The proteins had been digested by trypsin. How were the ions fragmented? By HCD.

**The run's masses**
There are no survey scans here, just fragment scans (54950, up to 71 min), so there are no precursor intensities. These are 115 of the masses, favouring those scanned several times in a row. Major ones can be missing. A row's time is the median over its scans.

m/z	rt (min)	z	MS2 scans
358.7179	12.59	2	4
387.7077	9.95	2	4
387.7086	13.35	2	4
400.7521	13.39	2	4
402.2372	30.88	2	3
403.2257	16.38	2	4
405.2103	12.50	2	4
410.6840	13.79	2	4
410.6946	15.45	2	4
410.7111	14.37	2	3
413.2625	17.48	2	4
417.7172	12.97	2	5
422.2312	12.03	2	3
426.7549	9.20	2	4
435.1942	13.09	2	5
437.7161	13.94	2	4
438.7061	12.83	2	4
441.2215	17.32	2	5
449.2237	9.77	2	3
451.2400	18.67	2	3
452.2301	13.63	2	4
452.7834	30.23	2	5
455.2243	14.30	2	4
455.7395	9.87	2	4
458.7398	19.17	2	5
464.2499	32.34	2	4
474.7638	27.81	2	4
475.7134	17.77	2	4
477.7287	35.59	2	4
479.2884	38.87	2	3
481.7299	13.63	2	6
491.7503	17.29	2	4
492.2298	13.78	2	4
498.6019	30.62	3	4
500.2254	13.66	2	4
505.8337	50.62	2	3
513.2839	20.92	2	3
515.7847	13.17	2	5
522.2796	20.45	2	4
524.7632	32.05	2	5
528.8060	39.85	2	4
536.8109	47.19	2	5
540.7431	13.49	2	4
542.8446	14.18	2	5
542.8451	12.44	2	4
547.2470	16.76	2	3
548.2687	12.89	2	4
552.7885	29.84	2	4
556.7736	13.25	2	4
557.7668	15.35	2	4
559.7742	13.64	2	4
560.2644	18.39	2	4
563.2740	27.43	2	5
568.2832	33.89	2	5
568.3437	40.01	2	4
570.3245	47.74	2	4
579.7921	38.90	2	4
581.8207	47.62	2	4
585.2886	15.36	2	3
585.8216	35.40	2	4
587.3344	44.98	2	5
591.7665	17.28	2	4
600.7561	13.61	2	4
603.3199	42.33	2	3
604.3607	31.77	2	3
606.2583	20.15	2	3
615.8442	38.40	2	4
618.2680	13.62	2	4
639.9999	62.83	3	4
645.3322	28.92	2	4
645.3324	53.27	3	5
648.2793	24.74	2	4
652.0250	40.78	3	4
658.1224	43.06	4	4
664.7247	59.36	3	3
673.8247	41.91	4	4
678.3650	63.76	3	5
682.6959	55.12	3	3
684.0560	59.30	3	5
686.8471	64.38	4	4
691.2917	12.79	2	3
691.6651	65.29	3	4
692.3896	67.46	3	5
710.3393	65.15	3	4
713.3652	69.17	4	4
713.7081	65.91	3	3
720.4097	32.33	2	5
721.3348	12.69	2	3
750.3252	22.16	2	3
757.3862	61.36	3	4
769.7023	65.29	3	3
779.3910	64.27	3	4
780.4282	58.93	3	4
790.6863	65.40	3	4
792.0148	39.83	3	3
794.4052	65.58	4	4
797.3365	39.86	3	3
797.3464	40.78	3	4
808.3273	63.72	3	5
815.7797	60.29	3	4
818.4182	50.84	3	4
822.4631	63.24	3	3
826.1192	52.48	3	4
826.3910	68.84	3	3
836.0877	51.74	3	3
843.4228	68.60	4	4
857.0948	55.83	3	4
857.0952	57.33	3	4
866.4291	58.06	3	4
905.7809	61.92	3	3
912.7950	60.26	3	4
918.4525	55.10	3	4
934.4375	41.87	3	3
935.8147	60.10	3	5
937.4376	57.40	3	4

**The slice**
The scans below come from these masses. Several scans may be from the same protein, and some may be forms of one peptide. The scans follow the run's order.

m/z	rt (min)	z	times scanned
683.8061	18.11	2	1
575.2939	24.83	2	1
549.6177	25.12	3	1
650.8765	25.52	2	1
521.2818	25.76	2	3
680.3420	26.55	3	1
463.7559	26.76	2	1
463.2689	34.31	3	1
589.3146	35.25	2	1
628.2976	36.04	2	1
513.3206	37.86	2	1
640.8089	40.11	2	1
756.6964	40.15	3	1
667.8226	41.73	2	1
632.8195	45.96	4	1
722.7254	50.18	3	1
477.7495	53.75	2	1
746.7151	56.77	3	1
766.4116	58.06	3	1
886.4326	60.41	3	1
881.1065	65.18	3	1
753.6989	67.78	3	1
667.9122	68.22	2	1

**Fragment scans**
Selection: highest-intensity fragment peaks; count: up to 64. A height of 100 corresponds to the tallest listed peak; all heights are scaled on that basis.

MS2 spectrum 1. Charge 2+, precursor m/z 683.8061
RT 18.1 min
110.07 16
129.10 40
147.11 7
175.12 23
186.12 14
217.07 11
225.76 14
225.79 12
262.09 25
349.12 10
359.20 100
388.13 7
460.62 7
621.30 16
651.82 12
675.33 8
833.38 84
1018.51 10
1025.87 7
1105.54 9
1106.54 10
Assigned peaks: y3 = 359.20 | y7 = 833.38 | b2 = 262.09 | y1 = 175.12 | y5 = 621.30 | internal GK = 186.12 | b3 = 349.12 | b4-H2O = 388.13
Best hit: M[+15.9949]NSGKPDFDPSR
Probability correct: 0.99
Could also be: none close

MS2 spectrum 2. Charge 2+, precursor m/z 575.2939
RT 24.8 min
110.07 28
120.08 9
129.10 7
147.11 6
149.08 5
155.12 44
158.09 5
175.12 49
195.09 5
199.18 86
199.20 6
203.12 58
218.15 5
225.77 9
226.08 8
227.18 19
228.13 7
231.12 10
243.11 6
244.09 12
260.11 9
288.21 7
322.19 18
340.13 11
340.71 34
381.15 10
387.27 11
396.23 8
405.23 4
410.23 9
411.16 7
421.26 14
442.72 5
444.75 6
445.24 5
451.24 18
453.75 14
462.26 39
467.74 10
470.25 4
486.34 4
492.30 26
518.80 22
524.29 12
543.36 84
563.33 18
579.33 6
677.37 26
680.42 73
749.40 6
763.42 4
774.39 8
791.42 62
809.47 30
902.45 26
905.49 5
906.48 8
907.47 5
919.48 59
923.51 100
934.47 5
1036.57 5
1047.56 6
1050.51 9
Assigned peaks: y7 = 791.42 | y8 = 919.48 | a2 = 203.12 | y1 = 175.12 | y8-NH3 = 902.45 | y6 = 677.37 | y4 = 492.30 | y2 = 322.19 | y5 = 563.33 | y3 = 421.26 | b2 = 231.12 | immonium F = 120.08 | y9 = 1050.51 | y7-NH3 = 774.39 | y1-NH3 = 158.09
Best hit: VMQNNAAVFR
Probability correct: 0.99
Could also be: none close

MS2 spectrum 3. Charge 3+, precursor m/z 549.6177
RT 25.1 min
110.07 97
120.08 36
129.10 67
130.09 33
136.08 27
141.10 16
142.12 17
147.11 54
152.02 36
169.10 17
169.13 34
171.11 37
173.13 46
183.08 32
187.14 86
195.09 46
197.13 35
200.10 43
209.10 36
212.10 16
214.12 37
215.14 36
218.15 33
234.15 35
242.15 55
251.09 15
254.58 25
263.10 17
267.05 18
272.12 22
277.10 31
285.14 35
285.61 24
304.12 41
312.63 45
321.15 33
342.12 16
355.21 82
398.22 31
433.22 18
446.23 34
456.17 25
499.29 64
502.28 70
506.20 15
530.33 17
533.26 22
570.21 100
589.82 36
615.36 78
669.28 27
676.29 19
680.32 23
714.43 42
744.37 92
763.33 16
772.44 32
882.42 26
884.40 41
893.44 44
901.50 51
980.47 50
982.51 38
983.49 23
Assigned peaks: y1-H2O = 129.10 | y1 = 147.11 | y10 = 982.51 | y12^2 = 589.82 | y1-NH3 = 130.09 | y2 = 218.15 | b2 = 169.10 | a2 = 141.10
Best hit: APNWPVGADGNRPPAK
Probability correct: 0.90
Could also be: none close

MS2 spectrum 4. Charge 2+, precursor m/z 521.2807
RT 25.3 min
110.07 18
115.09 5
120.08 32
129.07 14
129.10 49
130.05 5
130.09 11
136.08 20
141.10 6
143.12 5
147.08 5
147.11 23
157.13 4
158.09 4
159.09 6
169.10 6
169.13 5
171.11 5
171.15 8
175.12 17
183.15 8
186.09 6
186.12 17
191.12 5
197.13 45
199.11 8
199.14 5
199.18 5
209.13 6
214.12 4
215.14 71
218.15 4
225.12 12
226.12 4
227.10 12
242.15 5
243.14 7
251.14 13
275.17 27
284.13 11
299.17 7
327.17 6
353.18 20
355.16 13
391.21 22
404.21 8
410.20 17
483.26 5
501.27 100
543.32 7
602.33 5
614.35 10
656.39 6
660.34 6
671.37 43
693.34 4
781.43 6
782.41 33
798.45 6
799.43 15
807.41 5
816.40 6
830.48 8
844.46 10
Assigned peaks: y5 = 501.27 | a2 = 215.14 | y1-H2O = 129.10 | y7 = 671.37 | y8-NH3 = 782.41 | y3 = 275.17 | y1 = 147.11 | y8-H2O^2 = 391.21 | b3-H2O = 353.18 | b4-H2O = 410.20 | y8 = 799.43 | internal GA = 129.07 | internal PEGA = 355.16 | y5^2 = 251.14 | internal PE = 227.10 | b2-H2O = 225.12 | internal PEG = 284.13 | y1-NH3 = 130.09 | y6 = 614.35 | y4 = 404.21 | internal PE-CO = 199.11 | b2 = 243.14 | internal IQG = 299.17 | internal QG = 186.09 | y8-H2O = 781.43 | y5-H2O = 483.26 | internal IQ = 242.15 | internal GL-CO = 143.12 | internal GL = 171.11 | internal QG-CO = 158.09 | y2 = 218.15
Best hit: EIQGLPEGAK
Probability correct: 0.99
Could also be: none close

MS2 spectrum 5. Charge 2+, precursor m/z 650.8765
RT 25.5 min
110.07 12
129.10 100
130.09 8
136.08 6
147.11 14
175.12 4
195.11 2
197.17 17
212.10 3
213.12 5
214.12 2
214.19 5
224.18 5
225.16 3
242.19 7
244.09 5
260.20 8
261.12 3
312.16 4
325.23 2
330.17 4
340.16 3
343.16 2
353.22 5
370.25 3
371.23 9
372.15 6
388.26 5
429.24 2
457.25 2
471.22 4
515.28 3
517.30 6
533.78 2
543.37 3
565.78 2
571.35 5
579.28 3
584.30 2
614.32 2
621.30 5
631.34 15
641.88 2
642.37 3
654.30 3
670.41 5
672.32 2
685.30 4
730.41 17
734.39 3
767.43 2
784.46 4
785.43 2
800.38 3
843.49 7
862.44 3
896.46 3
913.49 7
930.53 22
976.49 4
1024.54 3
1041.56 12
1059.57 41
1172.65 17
Assigned peaks: y1-H2O = 129.10 | y9 = 1059.57 | y8 = 930.53 | y6 = 730.41 | y10 = 1172.65 | y5 = 631.34 | y1 = 147.11 | b9 = 1041.56 | b3 = 371.23 | y1-NH3 = 130.09 | y2 = 260.20 | b8 = 913.49 | b2 = 242.19 | y7 = 843.49 | internal NEQ = 372.15 | y4 = 517.30 | b2-H2O = 224.18 | b5 = 571.35 | y3 = 388.26 | b6 = 670.41 | a2 = 214.19 | b3-H2O = 353.22 | internal NE = 244.09 | b7 = 784.46 | internal VNEQ = 471.22 | internal IES = 330.17 | internal IES-H2O = 312.16 | b2-NH3 = 225.16 | precursor-NH3^2 = 642.37 | y3-H2O = 370.25 | b9-NH3 = 1024.54 | y5-NH3 = 614.32 | internal VNE = 343.16 | b8^2 = 457.25 | internal ESIV = 429.24 | internal VN = 214.12 | precursor-H2O^2 = 641.88 | b7-NH3 = 767.43
Best hit: KIESIVNEQIK
Probability correct: 0.99
Could also be: none close

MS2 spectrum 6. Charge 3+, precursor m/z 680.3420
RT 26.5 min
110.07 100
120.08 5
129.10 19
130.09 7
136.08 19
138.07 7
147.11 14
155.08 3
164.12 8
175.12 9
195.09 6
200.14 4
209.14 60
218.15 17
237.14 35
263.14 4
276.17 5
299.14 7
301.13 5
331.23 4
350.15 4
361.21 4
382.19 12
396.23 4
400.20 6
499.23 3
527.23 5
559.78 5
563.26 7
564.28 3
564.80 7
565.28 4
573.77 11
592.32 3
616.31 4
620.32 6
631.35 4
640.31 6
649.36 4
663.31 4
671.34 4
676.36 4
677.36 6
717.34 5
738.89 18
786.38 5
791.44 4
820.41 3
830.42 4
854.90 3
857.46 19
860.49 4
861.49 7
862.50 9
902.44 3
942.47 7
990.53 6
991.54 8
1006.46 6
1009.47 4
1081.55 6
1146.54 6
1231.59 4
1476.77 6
Assigned peaks: immonium H = 110.07 | a2 = 209.14 | b2 = 237.14 | y7 = 857.46 | immonium Y = 136.08 | y1-H2O = 129.10 | y13^2 = 738.89 | y2 = 218.15 | y1 = 147.11 | b3-H2O = 382.19 | y1-NH3 = 130.09 | y16-H2O^2 = 942.47 | b4 = 563.26 | b11^2 = 640.31 | b3 = 400.20 | internal PGLQSH = 620.32 | y13 = 1476.77 | y9 = 1081.55 | internal HPEY = 527.23 | b13^2 = 786.38 | b6 = 717.34 | internal YH = 301.13 | internal PGLQ = 396.23 | b7 = 830.42 | y3 = 331.23 | internal VY = 263.14 | y2-H2O = 200.14 | y5 = 631.35 | b15-H2O^2 = 902.44 | internal PG = 155.08 | b14^2 = 854.90 | y14^2 = 820.41
Best hit: HVYYPGLQSHPEYHIAK
Probability correct: 0.99
Could also be: none close

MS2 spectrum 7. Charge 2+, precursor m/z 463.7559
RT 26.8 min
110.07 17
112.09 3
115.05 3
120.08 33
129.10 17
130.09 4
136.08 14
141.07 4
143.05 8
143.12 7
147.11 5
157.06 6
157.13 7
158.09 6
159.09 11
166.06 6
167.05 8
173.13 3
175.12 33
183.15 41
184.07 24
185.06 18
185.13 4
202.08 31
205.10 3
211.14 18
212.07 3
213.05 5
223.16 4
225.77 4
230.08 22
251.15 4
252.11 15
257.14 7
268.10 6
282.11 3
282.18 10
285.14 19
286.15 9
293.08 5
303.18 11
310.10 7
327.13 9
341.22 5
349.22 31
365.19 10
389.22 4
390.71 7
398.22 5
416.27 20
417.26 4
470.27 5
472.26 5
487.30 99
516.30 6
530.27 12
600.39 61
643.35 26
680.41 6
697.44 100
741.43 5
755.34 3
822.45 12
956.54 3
Assigned peaks: none made
Best hit: no confident match

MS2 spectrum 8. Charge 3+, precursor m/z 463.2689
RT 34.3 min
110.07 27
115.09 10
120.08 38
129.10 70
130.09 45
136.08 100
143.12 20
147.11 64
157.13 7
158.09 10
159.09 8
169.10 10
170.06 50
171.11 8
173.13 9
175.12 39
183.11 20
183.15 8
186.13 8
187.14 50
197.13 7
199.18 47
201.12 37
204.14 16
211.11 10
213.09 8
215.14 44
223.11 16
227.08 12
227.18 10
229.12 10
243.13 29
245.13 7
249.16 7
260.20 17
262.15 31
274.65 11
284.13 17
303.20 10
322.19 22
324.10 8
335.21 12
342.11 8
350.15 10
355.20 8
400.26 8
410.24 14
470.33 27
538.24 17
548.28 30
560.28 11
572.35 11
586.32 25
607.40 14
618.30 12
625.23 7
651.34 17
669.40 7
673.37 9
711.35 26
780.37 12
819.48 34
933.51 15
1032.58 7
Assigned peaks: y1-H2O = 129.10 | y1 = 147.11 | y3^2 = 187.14 | a2 = 199.18 | y1-NH3 = 130.09 | y7 = 819.48 | y4 = 470.33 | immonium H = 110.07 | y2 = 260.20 | y8 = 933.51 | y7^2 = 410.24 | y5 = 607.40 | internal PDHPI = 560.28 | internal PDH = 350.15 | b2 = 227.18 | internal PDHPII = 673.37 | y9 = 1032.58
Best hit: ILEVNPDHPIIK
Probability correct: 0.99
Could also be: none close

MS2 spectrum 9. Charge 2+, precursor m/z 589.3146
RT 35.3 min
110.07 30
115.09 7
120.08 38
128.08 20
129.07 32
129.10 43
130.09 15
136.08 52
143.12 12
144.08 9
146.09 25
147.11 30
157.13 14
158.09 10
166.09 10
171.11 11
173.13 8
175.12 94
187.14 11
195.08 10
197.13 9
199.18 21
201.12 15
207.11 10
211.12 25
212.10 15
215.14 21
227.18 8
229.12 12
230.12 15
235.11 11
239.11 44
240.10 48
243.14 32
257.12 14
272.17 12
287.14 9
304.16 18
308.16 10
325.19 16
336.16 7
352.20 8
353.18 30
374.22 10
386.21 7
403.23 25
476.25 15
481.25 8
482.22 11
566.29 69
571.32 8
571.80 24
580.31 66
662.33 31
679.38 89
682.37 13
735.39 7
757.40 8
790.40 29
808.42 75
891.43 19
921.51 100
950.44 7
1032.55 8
Assigned peaks: y7 = 921.51 | y1 = 175.12 | y5 = 679.38 | y6 = 808.42 | y4 = 566.29 | precursor-H2O^2 = 580.31 | immonium Y = 136.08 | b2-NH3 = 240.10 | b2-H2O = 239.11 | internal LE = 243.14 | b3-NH3 = 353.18 | y6-H2O = 790.40 | y3 = 403.23 | internal LE-CO = 215.14 | y2 = 304.16 | internal VE-CO = 201.12 | b2 = 257.12 | internal VE = 229.12 | b4-NH3 = 482.22 | y1-NH3 = 158.09 | y2-NH3 = 287.14 | b3-H2O = 352.20 | b4-H2O = 481.25 | y8-NH3 = 1032.55 | y3-NH3 = 386.21
Best hit: QQLELYVER
Probability correct: 0.99
Could also be: none close

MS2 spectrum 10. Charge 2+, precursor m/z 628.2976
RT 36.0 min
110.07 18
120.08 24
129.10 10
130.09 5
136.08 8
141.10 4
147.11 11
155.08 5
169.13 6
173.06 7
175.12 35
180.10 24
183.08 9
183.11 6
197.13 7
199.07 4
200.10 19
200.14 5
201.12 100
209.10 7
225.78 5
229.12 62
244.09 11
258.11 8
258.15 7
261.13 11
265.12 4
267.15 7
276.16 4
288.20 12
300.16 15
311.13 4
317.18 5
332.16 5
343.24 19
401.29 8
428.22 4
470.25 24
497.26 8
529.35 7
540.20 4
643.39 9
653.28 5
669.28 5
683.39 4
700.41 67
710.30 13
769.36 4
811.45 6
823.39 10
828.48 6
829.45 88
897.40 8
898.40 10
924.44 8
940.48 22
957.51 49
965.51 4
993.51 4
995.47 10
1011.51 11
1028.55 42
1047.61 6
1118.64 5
Assigned peaks: immonium F = 120.08 | y6 = 710.30 | b2 = 261.13 | y1 = 147.11 | y1-H2O = 129.10 | y9 = 995.47 | y7 = 823.39 | y8 = 924.44 | b2-CH4SO = 197.13 | y2-H2O = 258.15 | b3 = 332.16 | y1-NH3 = 130.09 | y5 = 653.28 | y2 = 276.16
Best hit: IM[+15.9949]ATLGFDDEK
Probability correct: 0.90
Could also be: none close

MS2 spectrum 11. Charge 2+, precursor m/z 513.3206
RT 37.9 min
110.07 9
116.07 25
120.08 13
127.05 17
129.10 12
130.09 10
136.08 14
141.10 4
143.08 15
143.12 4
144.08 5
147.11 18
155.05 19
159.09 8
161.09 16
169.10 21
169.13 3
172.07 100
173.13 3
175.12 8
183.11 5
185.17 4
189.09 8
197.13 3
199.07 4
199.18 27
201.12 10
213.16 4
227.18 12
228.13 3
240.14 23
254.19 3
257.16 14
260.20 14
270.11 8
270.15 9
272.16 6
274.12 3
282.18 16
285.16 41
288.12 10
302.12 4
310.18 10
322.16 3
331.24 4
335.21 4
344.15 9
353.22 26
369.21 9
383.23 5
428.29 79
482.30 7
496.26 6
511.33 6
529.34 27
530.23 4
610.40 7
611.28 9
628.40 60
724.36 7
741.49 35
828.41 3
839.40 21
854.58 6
Assigned peaks: b2 = 172.07 | y4 = 428.29 | y6 = 628.40 | b3 = 285.16 | y7 = 741.49 | y5 = 529.34 | internal LI-CO = 199.18 | internal PA = 169.10 | b2-NH3 = 155.05 | y1 = 147.11 | internal PAI = 282.18 | a3 = 257.16 | y2 = 260.20 | y1-H2O = 129.10 | internal LI = 227.18 | y1-NH3 = 130.09 | internal VT = 201.12 | internal VTPA = 369.21 | internal TPA = 270.15 | y6-H2O = 610.40 | y8 = 854.58 | y5-H2O = 511.33 | internal VT-H2O = 183.11 | internal TPAI = 383.23 | a2 = 144.08 | internal IV-CO = 185.17 | internal IV = 213.16 | internal PA-CO = 141.10 | y3 = 331.24 | internal VT-CO = 173.13 | internal NL = 228.13
Best hit: GNLIVTPAIK
Probability correct: 0.99
Could also be: none close

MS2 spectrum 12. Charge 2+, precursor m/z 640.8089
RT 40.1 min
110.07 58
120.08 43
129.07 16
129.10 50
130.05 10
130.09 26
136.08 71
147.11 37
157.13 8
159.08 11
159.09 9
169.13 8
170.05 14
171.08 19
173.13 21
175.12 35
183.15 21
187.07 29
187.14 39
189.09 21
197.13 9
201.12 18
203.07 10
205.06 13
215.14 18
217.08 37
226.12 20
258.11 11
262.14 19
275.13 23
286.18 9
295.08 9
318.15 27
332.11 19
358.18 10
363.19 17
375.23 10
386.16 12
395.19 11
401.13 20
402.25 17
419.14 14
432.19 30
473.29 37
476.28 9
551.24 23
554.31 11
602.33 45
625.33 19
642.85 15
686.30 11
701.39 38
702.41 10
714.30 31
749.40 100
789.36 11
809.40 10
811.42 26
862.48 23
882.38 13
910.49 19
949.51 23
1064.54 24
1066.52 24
Assigned peaks: y7 = 749.40 | y6 = 602.33 | immonium F = 120.08 | y5 = 473.29 | b2 = 217.08 | y1 = 175.12 | y10 = 1064.54 | y8 = 862.48 | y9 = 949.51 | a2 = 189.09 | b4-H2O = 401.13 | b3 = 332.11 | y4 = 402.25 | b4 = 419.14
Best hit: TDDSLFEAGVAR
Probability correct: 0.99
Could also be: none close

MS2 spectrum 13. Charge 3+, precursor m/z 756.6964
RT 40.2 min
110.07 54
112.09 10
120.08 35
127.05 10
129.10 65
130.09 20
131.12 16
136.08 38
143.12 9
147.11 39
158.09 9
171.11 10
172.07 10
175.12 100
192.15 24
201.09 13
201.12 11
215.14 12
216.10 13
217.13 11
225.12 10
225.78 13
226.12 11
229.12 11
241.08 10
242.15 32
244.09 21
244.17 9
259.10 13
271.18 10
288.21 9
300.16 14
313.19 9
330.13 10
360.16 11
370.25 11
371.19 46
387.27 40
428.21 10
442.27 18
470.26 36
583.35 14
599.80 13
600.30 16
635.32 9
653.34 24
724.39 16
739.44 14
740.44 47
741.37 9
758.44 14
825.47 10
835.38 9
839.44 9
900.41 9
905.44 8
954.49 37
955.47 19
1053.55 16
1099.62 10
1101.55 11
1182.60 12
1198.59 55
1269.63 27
Assigned peaks: y1-H2O = 129.10 | y11 = 1198.59 | immonium H = 110.07 | internal ADIA = 371.19 | y1 = 147.11 | immonium F = 120.08 | b2 = 242.15 | y12 = 1269.63 | y6 = 653.34 | y1-NH3 = 130.09 | y11^2 iso1 = 600.30 | internal ADI = 300.16 | y11^2 = 599.80 | y10 = 1101.55 | internal PFD = 360.16 | b2-NH3 = 225.12 | internal AEE = 330.13 | b4 = 428.21 | y12^2 = 635.32 | y8 = 839.44 | b3 = 313.19 | b7 = 741.37
Best hit: IQADIAEEEAPFDVSPHSANK
Probability correct: 0.99
Could also be: none close

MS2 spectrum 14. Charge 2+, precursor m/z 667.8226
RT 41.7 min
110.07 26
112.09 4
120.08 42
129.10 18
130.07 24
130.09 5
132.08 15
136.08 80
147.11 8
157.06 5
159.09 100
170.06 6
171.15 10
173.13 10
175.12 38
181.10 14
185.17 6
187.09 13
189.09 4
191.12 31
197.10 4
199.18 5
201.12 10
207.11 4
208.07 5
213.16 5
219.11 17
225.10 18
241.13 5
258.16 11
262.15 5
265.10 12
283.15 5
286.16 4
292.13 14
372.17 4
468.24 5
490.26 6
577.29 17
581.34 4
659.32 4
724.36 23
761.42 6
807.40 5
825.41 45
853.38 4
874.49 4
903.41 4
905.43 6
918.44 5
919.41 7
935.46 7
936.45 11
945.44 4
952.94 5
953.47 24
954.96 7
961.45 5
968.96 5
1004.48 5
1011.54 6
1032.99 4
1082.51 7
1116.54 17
Assigned peaks: immonium Y = 136.08 | y7 = 825.41 | immonium F = 120.08 | y1 = 175.12 | a2 = 191.12 | y8 = 953.47 | y6 = 724.36 | y9 = 1116.54 | y5 = 577.29 | b2 = 219.11 | internal YQ = 292.13 | y8-NH3 = 936.45 | internal SI = 201.12 | internal SI-CO = 173.13 | y8-H2O = 935.46 | y4 = 490.26 | y8-H2O^2 = 468.24 | y7-H2O = 807.40 | immonium R-NH3 = 112.09
Best hit: AFYQTFSSIDR
Probability correct: 0.99
Could also be: none close

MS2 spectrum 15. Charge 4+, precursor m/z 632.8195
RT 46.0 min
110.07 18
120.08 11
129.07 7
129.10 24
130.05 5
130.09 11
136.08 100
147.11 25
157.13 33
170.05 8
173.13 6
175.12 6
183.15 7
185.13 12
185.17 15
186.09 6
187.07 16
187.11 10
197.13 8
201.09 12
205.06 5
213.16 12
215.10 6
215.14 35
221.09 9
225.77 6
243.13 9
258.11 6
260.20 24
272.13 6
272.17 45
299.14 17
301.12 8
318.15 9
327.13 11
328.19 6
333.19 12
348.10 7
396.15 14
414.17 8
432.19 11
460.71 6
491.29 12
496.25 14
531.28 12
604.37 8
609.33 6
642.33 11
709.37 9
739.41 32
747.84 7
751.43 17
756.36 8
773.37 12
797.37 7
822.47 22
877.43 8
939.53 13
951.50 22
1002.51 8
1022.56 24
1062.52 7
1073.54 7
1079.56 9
Assigned peaks: immonium Y = 136.08 | y1 = 147.11 | y2 = 260.20 | y1-H2O = 129.10 | immonium H = 110.07 | immonium F = 120.08 | y1-NH3 = 130.09 | b2 = 221.09 | y10 = 1002.51 | internal GQD = 301.12 | y15^2 = 756.36 | y17^2 = 877.43 | y11 = 1073.54 | y5 = 609.33 | internal AGG = 186.09 | internal DVL = 328.19
Best hit: YGQDVLVLESHDVAGGAAHSFDIK
Probability correct: 0.90
Could also be: none close

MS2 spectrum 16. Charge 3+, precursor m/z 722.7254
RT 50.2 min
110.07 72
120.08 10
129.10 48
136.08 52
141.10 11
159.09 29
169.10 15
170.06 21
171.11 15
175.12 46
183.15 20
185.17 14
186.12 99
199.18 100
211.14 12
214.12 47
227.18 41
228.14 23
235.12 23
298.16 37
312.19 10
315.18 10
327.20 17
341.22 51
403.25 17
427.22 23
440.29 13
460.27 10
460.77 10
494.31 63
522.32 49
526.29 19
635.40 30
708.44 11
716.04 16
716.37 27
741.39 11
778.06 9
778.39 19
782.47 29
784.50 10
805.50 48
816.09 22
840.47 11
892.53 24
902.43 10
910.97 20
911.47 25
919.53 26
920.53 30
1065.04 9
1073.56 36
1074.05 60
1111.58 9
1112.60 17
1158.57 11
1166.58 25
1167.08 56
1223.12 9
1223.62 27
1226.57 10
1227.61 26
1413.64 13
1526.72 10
Assigned peaks: immonium H = 110.07 | y4 = 494.31 | immonium Y = 136.08 | y7 = 805.50 | y1-H2O = 129.10 | b2-NH3 = 298.16 | immonium W = 159.09 | y8 = 892.53 | internal PLTD = 427.22 | internal PLTDV = 526.29 | y7^2 = 403.25 | y10 = 1112.60 | y6 = 708.44 | b6 = 741.39 | b7 = 840.47 | b2 = 315.18 | b10 = 1111.58
Best hit: WKPLTDVVDGYSPTLPHLK
Probability correct: 0.99
Could also be: none close
Likely co-fragmented peptide: IINVIGEPIDERGDINTDHFLPIHR (4+), giving y1 = 175.12 | b2 = 227.18 | b3 = 341.22 | b4 = 440.29 | y4 = 522.32 | y5 = 635.40 | y6 = 782.47 | y7 = 919.53

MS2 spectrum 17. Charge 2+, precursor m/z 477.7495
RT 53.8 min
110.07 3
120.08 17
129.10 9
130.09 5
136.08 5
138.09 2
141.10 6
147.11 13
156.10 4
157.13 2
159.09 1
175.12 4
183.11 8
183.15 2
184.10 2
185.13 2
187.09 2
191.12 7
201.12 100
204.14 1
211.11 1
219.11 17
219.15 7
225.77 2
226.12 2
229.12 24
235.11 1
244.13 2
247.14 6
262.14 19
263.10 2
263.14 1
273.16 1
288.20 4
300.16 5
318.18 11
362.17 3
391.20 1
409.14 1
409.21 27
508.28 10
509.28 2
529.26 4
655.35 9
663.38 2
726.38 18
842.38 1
Assigned peaks: a2 = 201.12 | y3 = 409.21 | b2 = 229.12 | y2 = 262.14 | y6 = 726.38 | immonium F = 120.08 | internal AF = 219.11 | y1 = 147.11 | internal AFV = 318.18 | y4 = 508.28 | y1-H2O = 129.10 | y5 = 655.35 | internal AF-CO = 191.12 | internal FV-CO = 219.15 | internal FV = 247.14 | y1-NH3 = 130.09 | b3 = 300.16 | internal VFD = 362.17 | internal LA-CO = 157.13 | internal LA = 185.13 | y2-H2O = 244.13 | internal FD = 263.10 | y3-H2O = 391.20 | internal FD-CO = 235.11 | b2-H2O = 211.11
Best hit: DLAFVFDK
Probability correct: 0.99
Could also be: none close

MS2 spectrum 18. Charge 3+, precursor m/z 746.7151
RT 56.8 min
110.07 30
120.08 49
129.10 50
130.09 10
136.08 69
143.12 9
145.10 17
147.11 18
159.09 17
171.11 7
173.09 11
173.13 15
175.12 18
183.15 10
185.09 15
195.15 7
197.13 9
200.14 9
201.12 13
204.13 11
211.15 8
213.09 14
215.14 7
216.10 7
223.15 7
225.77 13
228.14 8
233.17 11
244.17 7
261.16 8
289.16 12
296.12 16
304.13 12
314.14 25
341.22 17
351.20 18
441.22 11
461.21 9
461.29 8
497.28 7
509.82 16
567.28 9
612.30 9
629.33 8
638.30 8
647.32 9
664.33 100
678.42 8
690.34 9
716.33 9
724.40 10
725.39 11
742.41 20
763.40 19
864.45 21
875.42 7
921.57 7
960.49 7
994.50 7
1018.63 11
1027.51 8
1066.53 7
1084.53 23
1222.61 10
Assigned peaks: y6 = 664.33 | immonium Y = 136.08 | y1-H2O = 129.10 | immonium F = 120.08 | internal PDT = 314.14 | y10 = 1084.53 | y8 = 864.45 | b8 = 742.41 | y7 = 763.40 | y1 = 147.11 | y3 = 351.20 | internal AT-CO = 145.10 | internal LNI = 341.22 | internal PDT-H2O = 296.12 | internal TV-CO = 173.13 | internal PS = 185.09 | internal PD = 213.09 | internal TV = 201.12 | internal AT = 173.09 | y2 = 204.13 | b8-H2O = 724.40 | y1-NH3 = 130.09 | internal IP-CO = 183.15 | y5 = 567.28 | b7-NH3 = 612.30 | internal PSEF = 461.21 | internal LN-CO = 200.14 | internal VP = 197.13 | b7 = 629.33 | internal IP = 211.15 | internal LN = 228.14 | y9 = 1027.51 | y18-H2O^2 = 960.49 | internal TL = 215.14 | b6-H2O = 497.28 | y10-H2O = 1066.53
Best hit: AGATTLNIPDTVGYTVPSEFGK
Probability correct: 0.99
Could also be: none close

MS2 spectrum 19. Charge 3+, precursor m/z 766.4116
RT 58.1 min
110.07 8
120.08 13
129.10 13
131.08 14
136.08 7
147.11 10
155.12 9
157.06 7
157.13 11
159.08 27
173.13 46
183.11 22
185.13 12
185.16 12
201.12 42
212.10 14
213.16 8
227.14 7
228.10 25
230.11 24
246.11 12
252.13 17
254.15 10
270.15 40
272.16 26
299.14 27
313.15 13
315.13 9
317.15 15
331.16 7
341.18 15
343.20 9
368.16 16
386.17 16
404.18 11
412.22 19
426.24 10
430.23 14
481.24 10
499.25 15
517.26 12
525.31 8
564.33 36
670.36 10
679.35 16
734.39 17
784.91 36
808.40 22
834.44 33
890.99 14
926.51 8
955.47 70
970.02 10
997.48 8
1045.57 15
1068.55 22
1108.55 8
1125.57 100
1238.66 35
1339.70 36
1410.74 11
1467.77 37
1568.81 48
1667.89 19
Assigned peaks: y9 = 1125.57 | y7 = 955.47 | y14 = 1568.81 | a2 = 173.13 | b2 = 201.12 | b3-H2O = 270.15 | y13 = 1467.77 | y11 = 1339.70 | y4 = 564.33 | y14^2 = 784.91 | y10 = 1238.66 | y15^2 = 834.44 | internal SA = 159.08 | internal SAI = 272.16 | internal SSA-H2O = 228.10 | internal ASA = 230.11 | y6 = 808.40 | b2-H2O = 183.11 | y8 = 1068.55 | y15 = 1667.89 | y13^2 = 734.39 | y5 = 679.35 | b4-H2O = 341.18 | internal SASA = 317.15 | b6-H2O = 499.25 | internal SA-CO = 131.08 | internal ASA-H2O = 212.10 | y16^2 = 890.99 | immonium F = 120.08 | y1-H2O = 129.10 | internal SSA = 246.11 | internal IV-CO = 185.16 | b6 = 517.26 | internal AI = 185.13 | internal AI-CO = 157.13 | y12 = 1410.74 | y11^2 = 670.36 | internal SAI-H2O = 254.15 | y18^2 = 970.02 | y1 = 147.11 | internal ASAI = 343.20 | y9-NH3 = 1108.55 | internal IV = 213.16 | y17^2 = 926.51
Best hit: LSSASAIVTGATLGIFEDNRFK
Probability correct: 0.99
Could also be: none close

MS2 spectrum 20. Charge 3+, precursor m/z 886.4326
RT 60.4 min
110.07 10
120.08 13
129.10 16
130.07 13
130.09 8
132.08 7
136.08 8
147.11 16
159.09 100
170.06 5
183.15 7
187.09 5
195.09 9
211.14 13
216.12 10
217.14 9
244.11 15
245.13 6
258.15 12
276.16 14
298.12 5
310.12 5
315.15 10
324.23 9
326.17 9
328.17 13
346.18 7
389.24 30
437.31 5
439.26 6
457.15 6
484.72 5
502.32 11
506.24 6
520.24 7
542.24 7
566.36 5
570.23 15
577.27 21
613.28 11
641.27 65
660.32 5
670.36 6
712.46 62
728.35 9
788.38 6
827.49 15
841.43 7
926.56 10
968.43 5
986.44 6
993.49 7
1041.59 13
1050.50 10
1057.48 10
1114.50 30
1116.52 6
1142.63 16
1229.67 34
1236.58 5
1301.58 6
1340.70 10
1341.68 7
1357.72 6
Assigned peaks: immonium W = 159.09 | b6 = 641.27 | y6 = 712.46 | y11 = 1229.67 | y3 = 389.24 | b11 = 1114.50 | b6-CH4SO = 577.27 | y1-H2O = 129.10 | y10 = 1142.63 | y1 = 147.11 | y7 = 827.49 | internal GW = 244.11 | b5 = 570.23 | y2 = 276.16 | immonium F = 120.08 | internal PFT-H2O = 328.17 | y9 = 1041.59 | internal PL = 211.14 | y2-H2O = 258.15 | y4 = 502.32 | a6 = 613.28 | y8 = 926.56 | y12-NH3 = 1340.70 | b11-CH4SO = 1050.50 | b10 = 1057.48 | internal WQ = 315.15 | immonium H = 110.07 | b2 = 195.09 | internal PLI = 324.23 | internal DPL = 326.17 | internal PF-CO = 217.14 | y1-NH3 = 130.09 | b10-H2O^2 = 520.24 | a5 = 542.24 | internal PFT = 346.18 | b10-CH4SO = 993.49 | internal PL-CO = 183.15 | b9 = 986.44 | b4 = 457.15 | internal DPLI = 439.26 | y12-H2O^2 = 670.36 | internal PF = 245.13 | b5-CH4SO = 506.24 | y12 = 1357.72 | b3 = 310.12 | internal PLIIE = 566.36 | b9-H2O = 968.43 | b9-H2O^2 = 484.72 | internal PLII = 437.31 | b12-CH4SO = 1236.58 | internal PFTAGW = 660.32
Best hit: GHDM[+15.9949]LAPFTAGWQSTDVDPLIIEK
Probability correct: 0.99
Could also be: none close

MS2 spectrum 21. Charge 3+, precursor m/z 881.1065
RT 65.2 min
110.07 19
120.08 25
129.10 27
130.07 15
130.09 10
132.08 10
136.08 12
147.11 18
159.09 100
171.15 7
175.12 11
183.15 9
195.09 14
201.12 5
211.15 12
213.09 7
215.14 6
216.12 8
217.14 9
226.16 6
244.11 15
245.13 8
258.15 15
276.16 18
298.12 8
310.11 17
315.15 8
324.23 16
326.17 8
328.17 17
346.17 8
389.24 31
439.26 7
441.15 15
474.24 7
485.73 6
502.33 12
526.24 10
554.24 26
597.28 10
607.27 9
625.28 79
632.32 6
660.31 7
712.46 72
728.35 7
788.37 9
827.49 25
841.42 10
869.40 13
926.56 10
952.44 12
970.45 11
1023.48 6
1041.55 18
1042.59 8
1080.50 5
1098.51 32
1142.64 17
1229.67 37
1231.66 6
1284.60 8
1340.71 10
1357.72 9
Relative to scan 20, this peptide measures about 15.98 Da lighter. Recurring here: scan 20's y3, y4, y6, y7, y8, y10, y11 and y12. Moved by the same mass: that scan's b9 to 970.45, b11 to 1098.51.
Assigned peaks: immonium W = 159.09 | b6 = 625.28 | y6 = 712.46 | y11 = 1229.67 | b11 = 1098.51 | y3 = 389.24 | y1-H2O = 129.10 | b5 = 554.24 | immonium F = 120.08 | y7 = 827.49 | immonium H = 110.07 | y1 = 147.11 | y2 = 276.16 | b3 = 310.11 | y10 = 1142.64 | internal PFT-H2O = 328.17 | internal PLI = 324.23 | internal GW = 244.11 | b4 = 441.15 | y2-NH3^2 = 130.07 | y2-H2O = 258.15 | b2 = 195.09 | b8 = 869.40 | b9-H2O = 952.44 | internal PL = 211.15 | y4 = 502.33 | b9 = 970.45 | a6 = 597.28 | y1-NH3 = 130.09 | y12-NH3 = 1340.71 | y8 = 926.56 | internal PL-CO = 183.15 | b6-H2O = 607.27 | y12 = 1357.72 | internal PFT = 346.17 | internal WQ = 315.15 | internal DPL = 326.17 | b12 = 1284.60 | internal ML = 245.13 | internal DPLI = 439.26 | internal PFTAGW = 660.31 | internal DP = 213.09 | internal PFTAG = 474.24 | b9^2 = 485.73 | b10-H2O = 1023.48 | b11-H2O = 1080.50
Best hit: GHDMLAPFTAGWQSTDVDPLIIEK
Probability correct: 0.99
Could also be: none close

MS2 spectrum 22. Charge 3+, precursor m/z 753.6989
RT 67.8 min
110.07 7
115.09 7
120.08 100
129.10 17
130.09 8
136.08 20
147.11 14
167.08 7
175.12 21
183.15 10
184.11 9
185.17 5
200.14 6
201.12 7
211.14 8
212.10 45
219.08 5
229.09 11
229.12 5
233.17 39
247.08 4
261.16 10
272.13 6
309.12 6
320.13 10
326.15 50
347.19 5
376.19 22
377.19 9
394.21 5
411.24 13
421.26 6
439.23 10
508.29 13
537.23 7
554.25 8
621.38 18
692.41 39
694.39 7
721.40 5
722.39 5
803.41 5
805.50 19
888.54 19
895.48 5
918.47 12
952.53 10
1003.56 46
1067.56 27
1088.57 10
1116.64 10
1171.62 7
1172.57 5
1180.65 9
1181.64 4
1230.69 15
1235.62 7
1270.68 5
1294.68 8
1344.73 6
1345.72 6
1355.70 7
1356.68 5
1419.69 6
Assigned peaks: immonium F = 120.08 | a2 = 233.17 | b3 = 376.19 | y1-H2O = 129.10 | y1 = 147.11 | y8 = 918.47 | y10 = 1088.57 | b2 = 261.16 | internal FGD = 320.13 | y1-NH3 = 130.09 | y11-CH4SO = 1171.62 | y6 = 694.39 | y11 = 1235.62 | immonium H = 110.07 | internal GDV = 272.13 | y3 = 347.19 | y12-CH4SO = 1270.68 | y15^2 = 803.41
Best hit: FLDMFGDVVM[+15.9949]GISHSLFAEK
Probability correct: 0.90
Could also be: none close

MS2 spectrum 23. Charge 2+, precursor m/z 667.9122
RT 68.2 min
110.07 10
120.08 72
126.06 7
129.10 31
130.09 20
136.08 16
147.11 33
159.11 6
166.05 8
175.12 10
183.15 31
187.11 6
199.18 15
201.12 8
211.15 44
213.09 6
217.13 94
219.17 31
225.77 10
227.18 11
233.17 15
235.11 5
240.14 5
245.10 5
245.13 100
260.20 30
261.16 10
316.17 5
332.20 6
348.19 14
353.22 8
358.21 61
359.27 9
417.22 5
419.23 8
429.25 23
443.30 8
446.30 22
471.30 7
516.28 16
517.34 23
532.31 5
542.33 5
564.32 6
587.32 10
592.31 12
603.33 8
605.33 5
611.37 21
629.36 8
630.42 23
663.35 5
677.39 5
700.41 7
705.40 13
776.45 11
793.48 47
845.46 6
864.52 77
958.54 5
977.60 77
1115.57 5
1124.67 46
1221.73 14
Assigned peaks: internal PF = 245.13 | internal PF-CO = 217.13 | y8 = 864.52 | y9 = 977.60 | immonium F = 120.08 | b3 = 358.21 | y7 = 793.48 | y10 = 1124.67 | b2 = 211.15 | y1 = 147.11 | a2 = 183.15 | y1-H2O = 129.10 | y2 = 260.20 | internal PFLA = 429.25 | y5 = 517.34 | y6 = 630.42 | y4 = 446.30 | y11^2 = 611.37 | y1-NH3 = 130.09 | immonium Y = 136.08 | internal FL-CO = 233.17 | y11 = 1221.73 | internal LAY = 348.19 | b6 = 705.40 | internal PFLAY = 592.31 | y7-NH3 = 776.45 | internal FL = 261.16 | y3 = 359.27 | internal AYLA = 419.23 | a4 = 443.30 | b4 = 471.30 | internal FLA = 332.20 | internal SV-CO = 159.11 | internal SV = 187.11 | b5 = 542.33 | b9-H2O = 958.54 | internal AY = 235.11
Best hit: IPFLAYLASVLK
Probability correct: 0.90
Could also be: none close

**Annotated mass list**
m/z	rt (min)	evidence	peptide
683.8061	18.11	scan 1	M[+15.9949]NSGKPDFDPSR
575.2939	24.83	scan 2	VMQNNAAVFR
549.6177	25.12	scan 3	APNWPVGADGNRPPAK
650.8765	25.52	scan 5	KIESIVNEQIK
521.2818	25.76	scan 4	EIQGLPEGAK
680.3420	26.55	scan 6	HVYYPGLQSHPEYHIAK
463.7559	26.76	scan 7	not assigned
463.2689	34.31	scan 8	ILEVNPDHPIIK
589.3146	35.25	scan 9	QQLELYVER
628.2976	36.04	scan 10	IM[+15.9949]ATLGFDDEK
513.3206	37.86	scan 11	GNLIVTPAIK
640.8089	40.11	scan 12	TDDSLFEAGVAR
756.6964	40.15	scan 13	IQADIAEEEAPFDVSPHSANK
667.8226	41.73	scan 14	AFYQTFSSIDR
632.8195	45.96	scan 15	YGQDVLVLESHDVAGGAAHSFDIK
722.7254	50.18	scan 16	WKPLTDVVDGYSPTLPHLK
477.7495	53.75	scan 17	DLAFVFDK
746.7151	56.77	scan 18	AGATTLNIPDTVGYTVPSEFGK
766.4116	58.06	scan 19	LSSASAIVTGATLGIFEDNRFK
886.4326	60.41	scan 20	GHDM[+15.9949]LAPFTAGWQSTDVDPLIIEK
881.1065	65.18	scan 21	GHDMLAPFTAGWQSTDVDPLIIEK
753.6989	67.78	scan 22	FLDMFGDVVM[+15.9949]GISHSLFAEK
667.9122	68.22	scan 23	IPFLAYLASVLK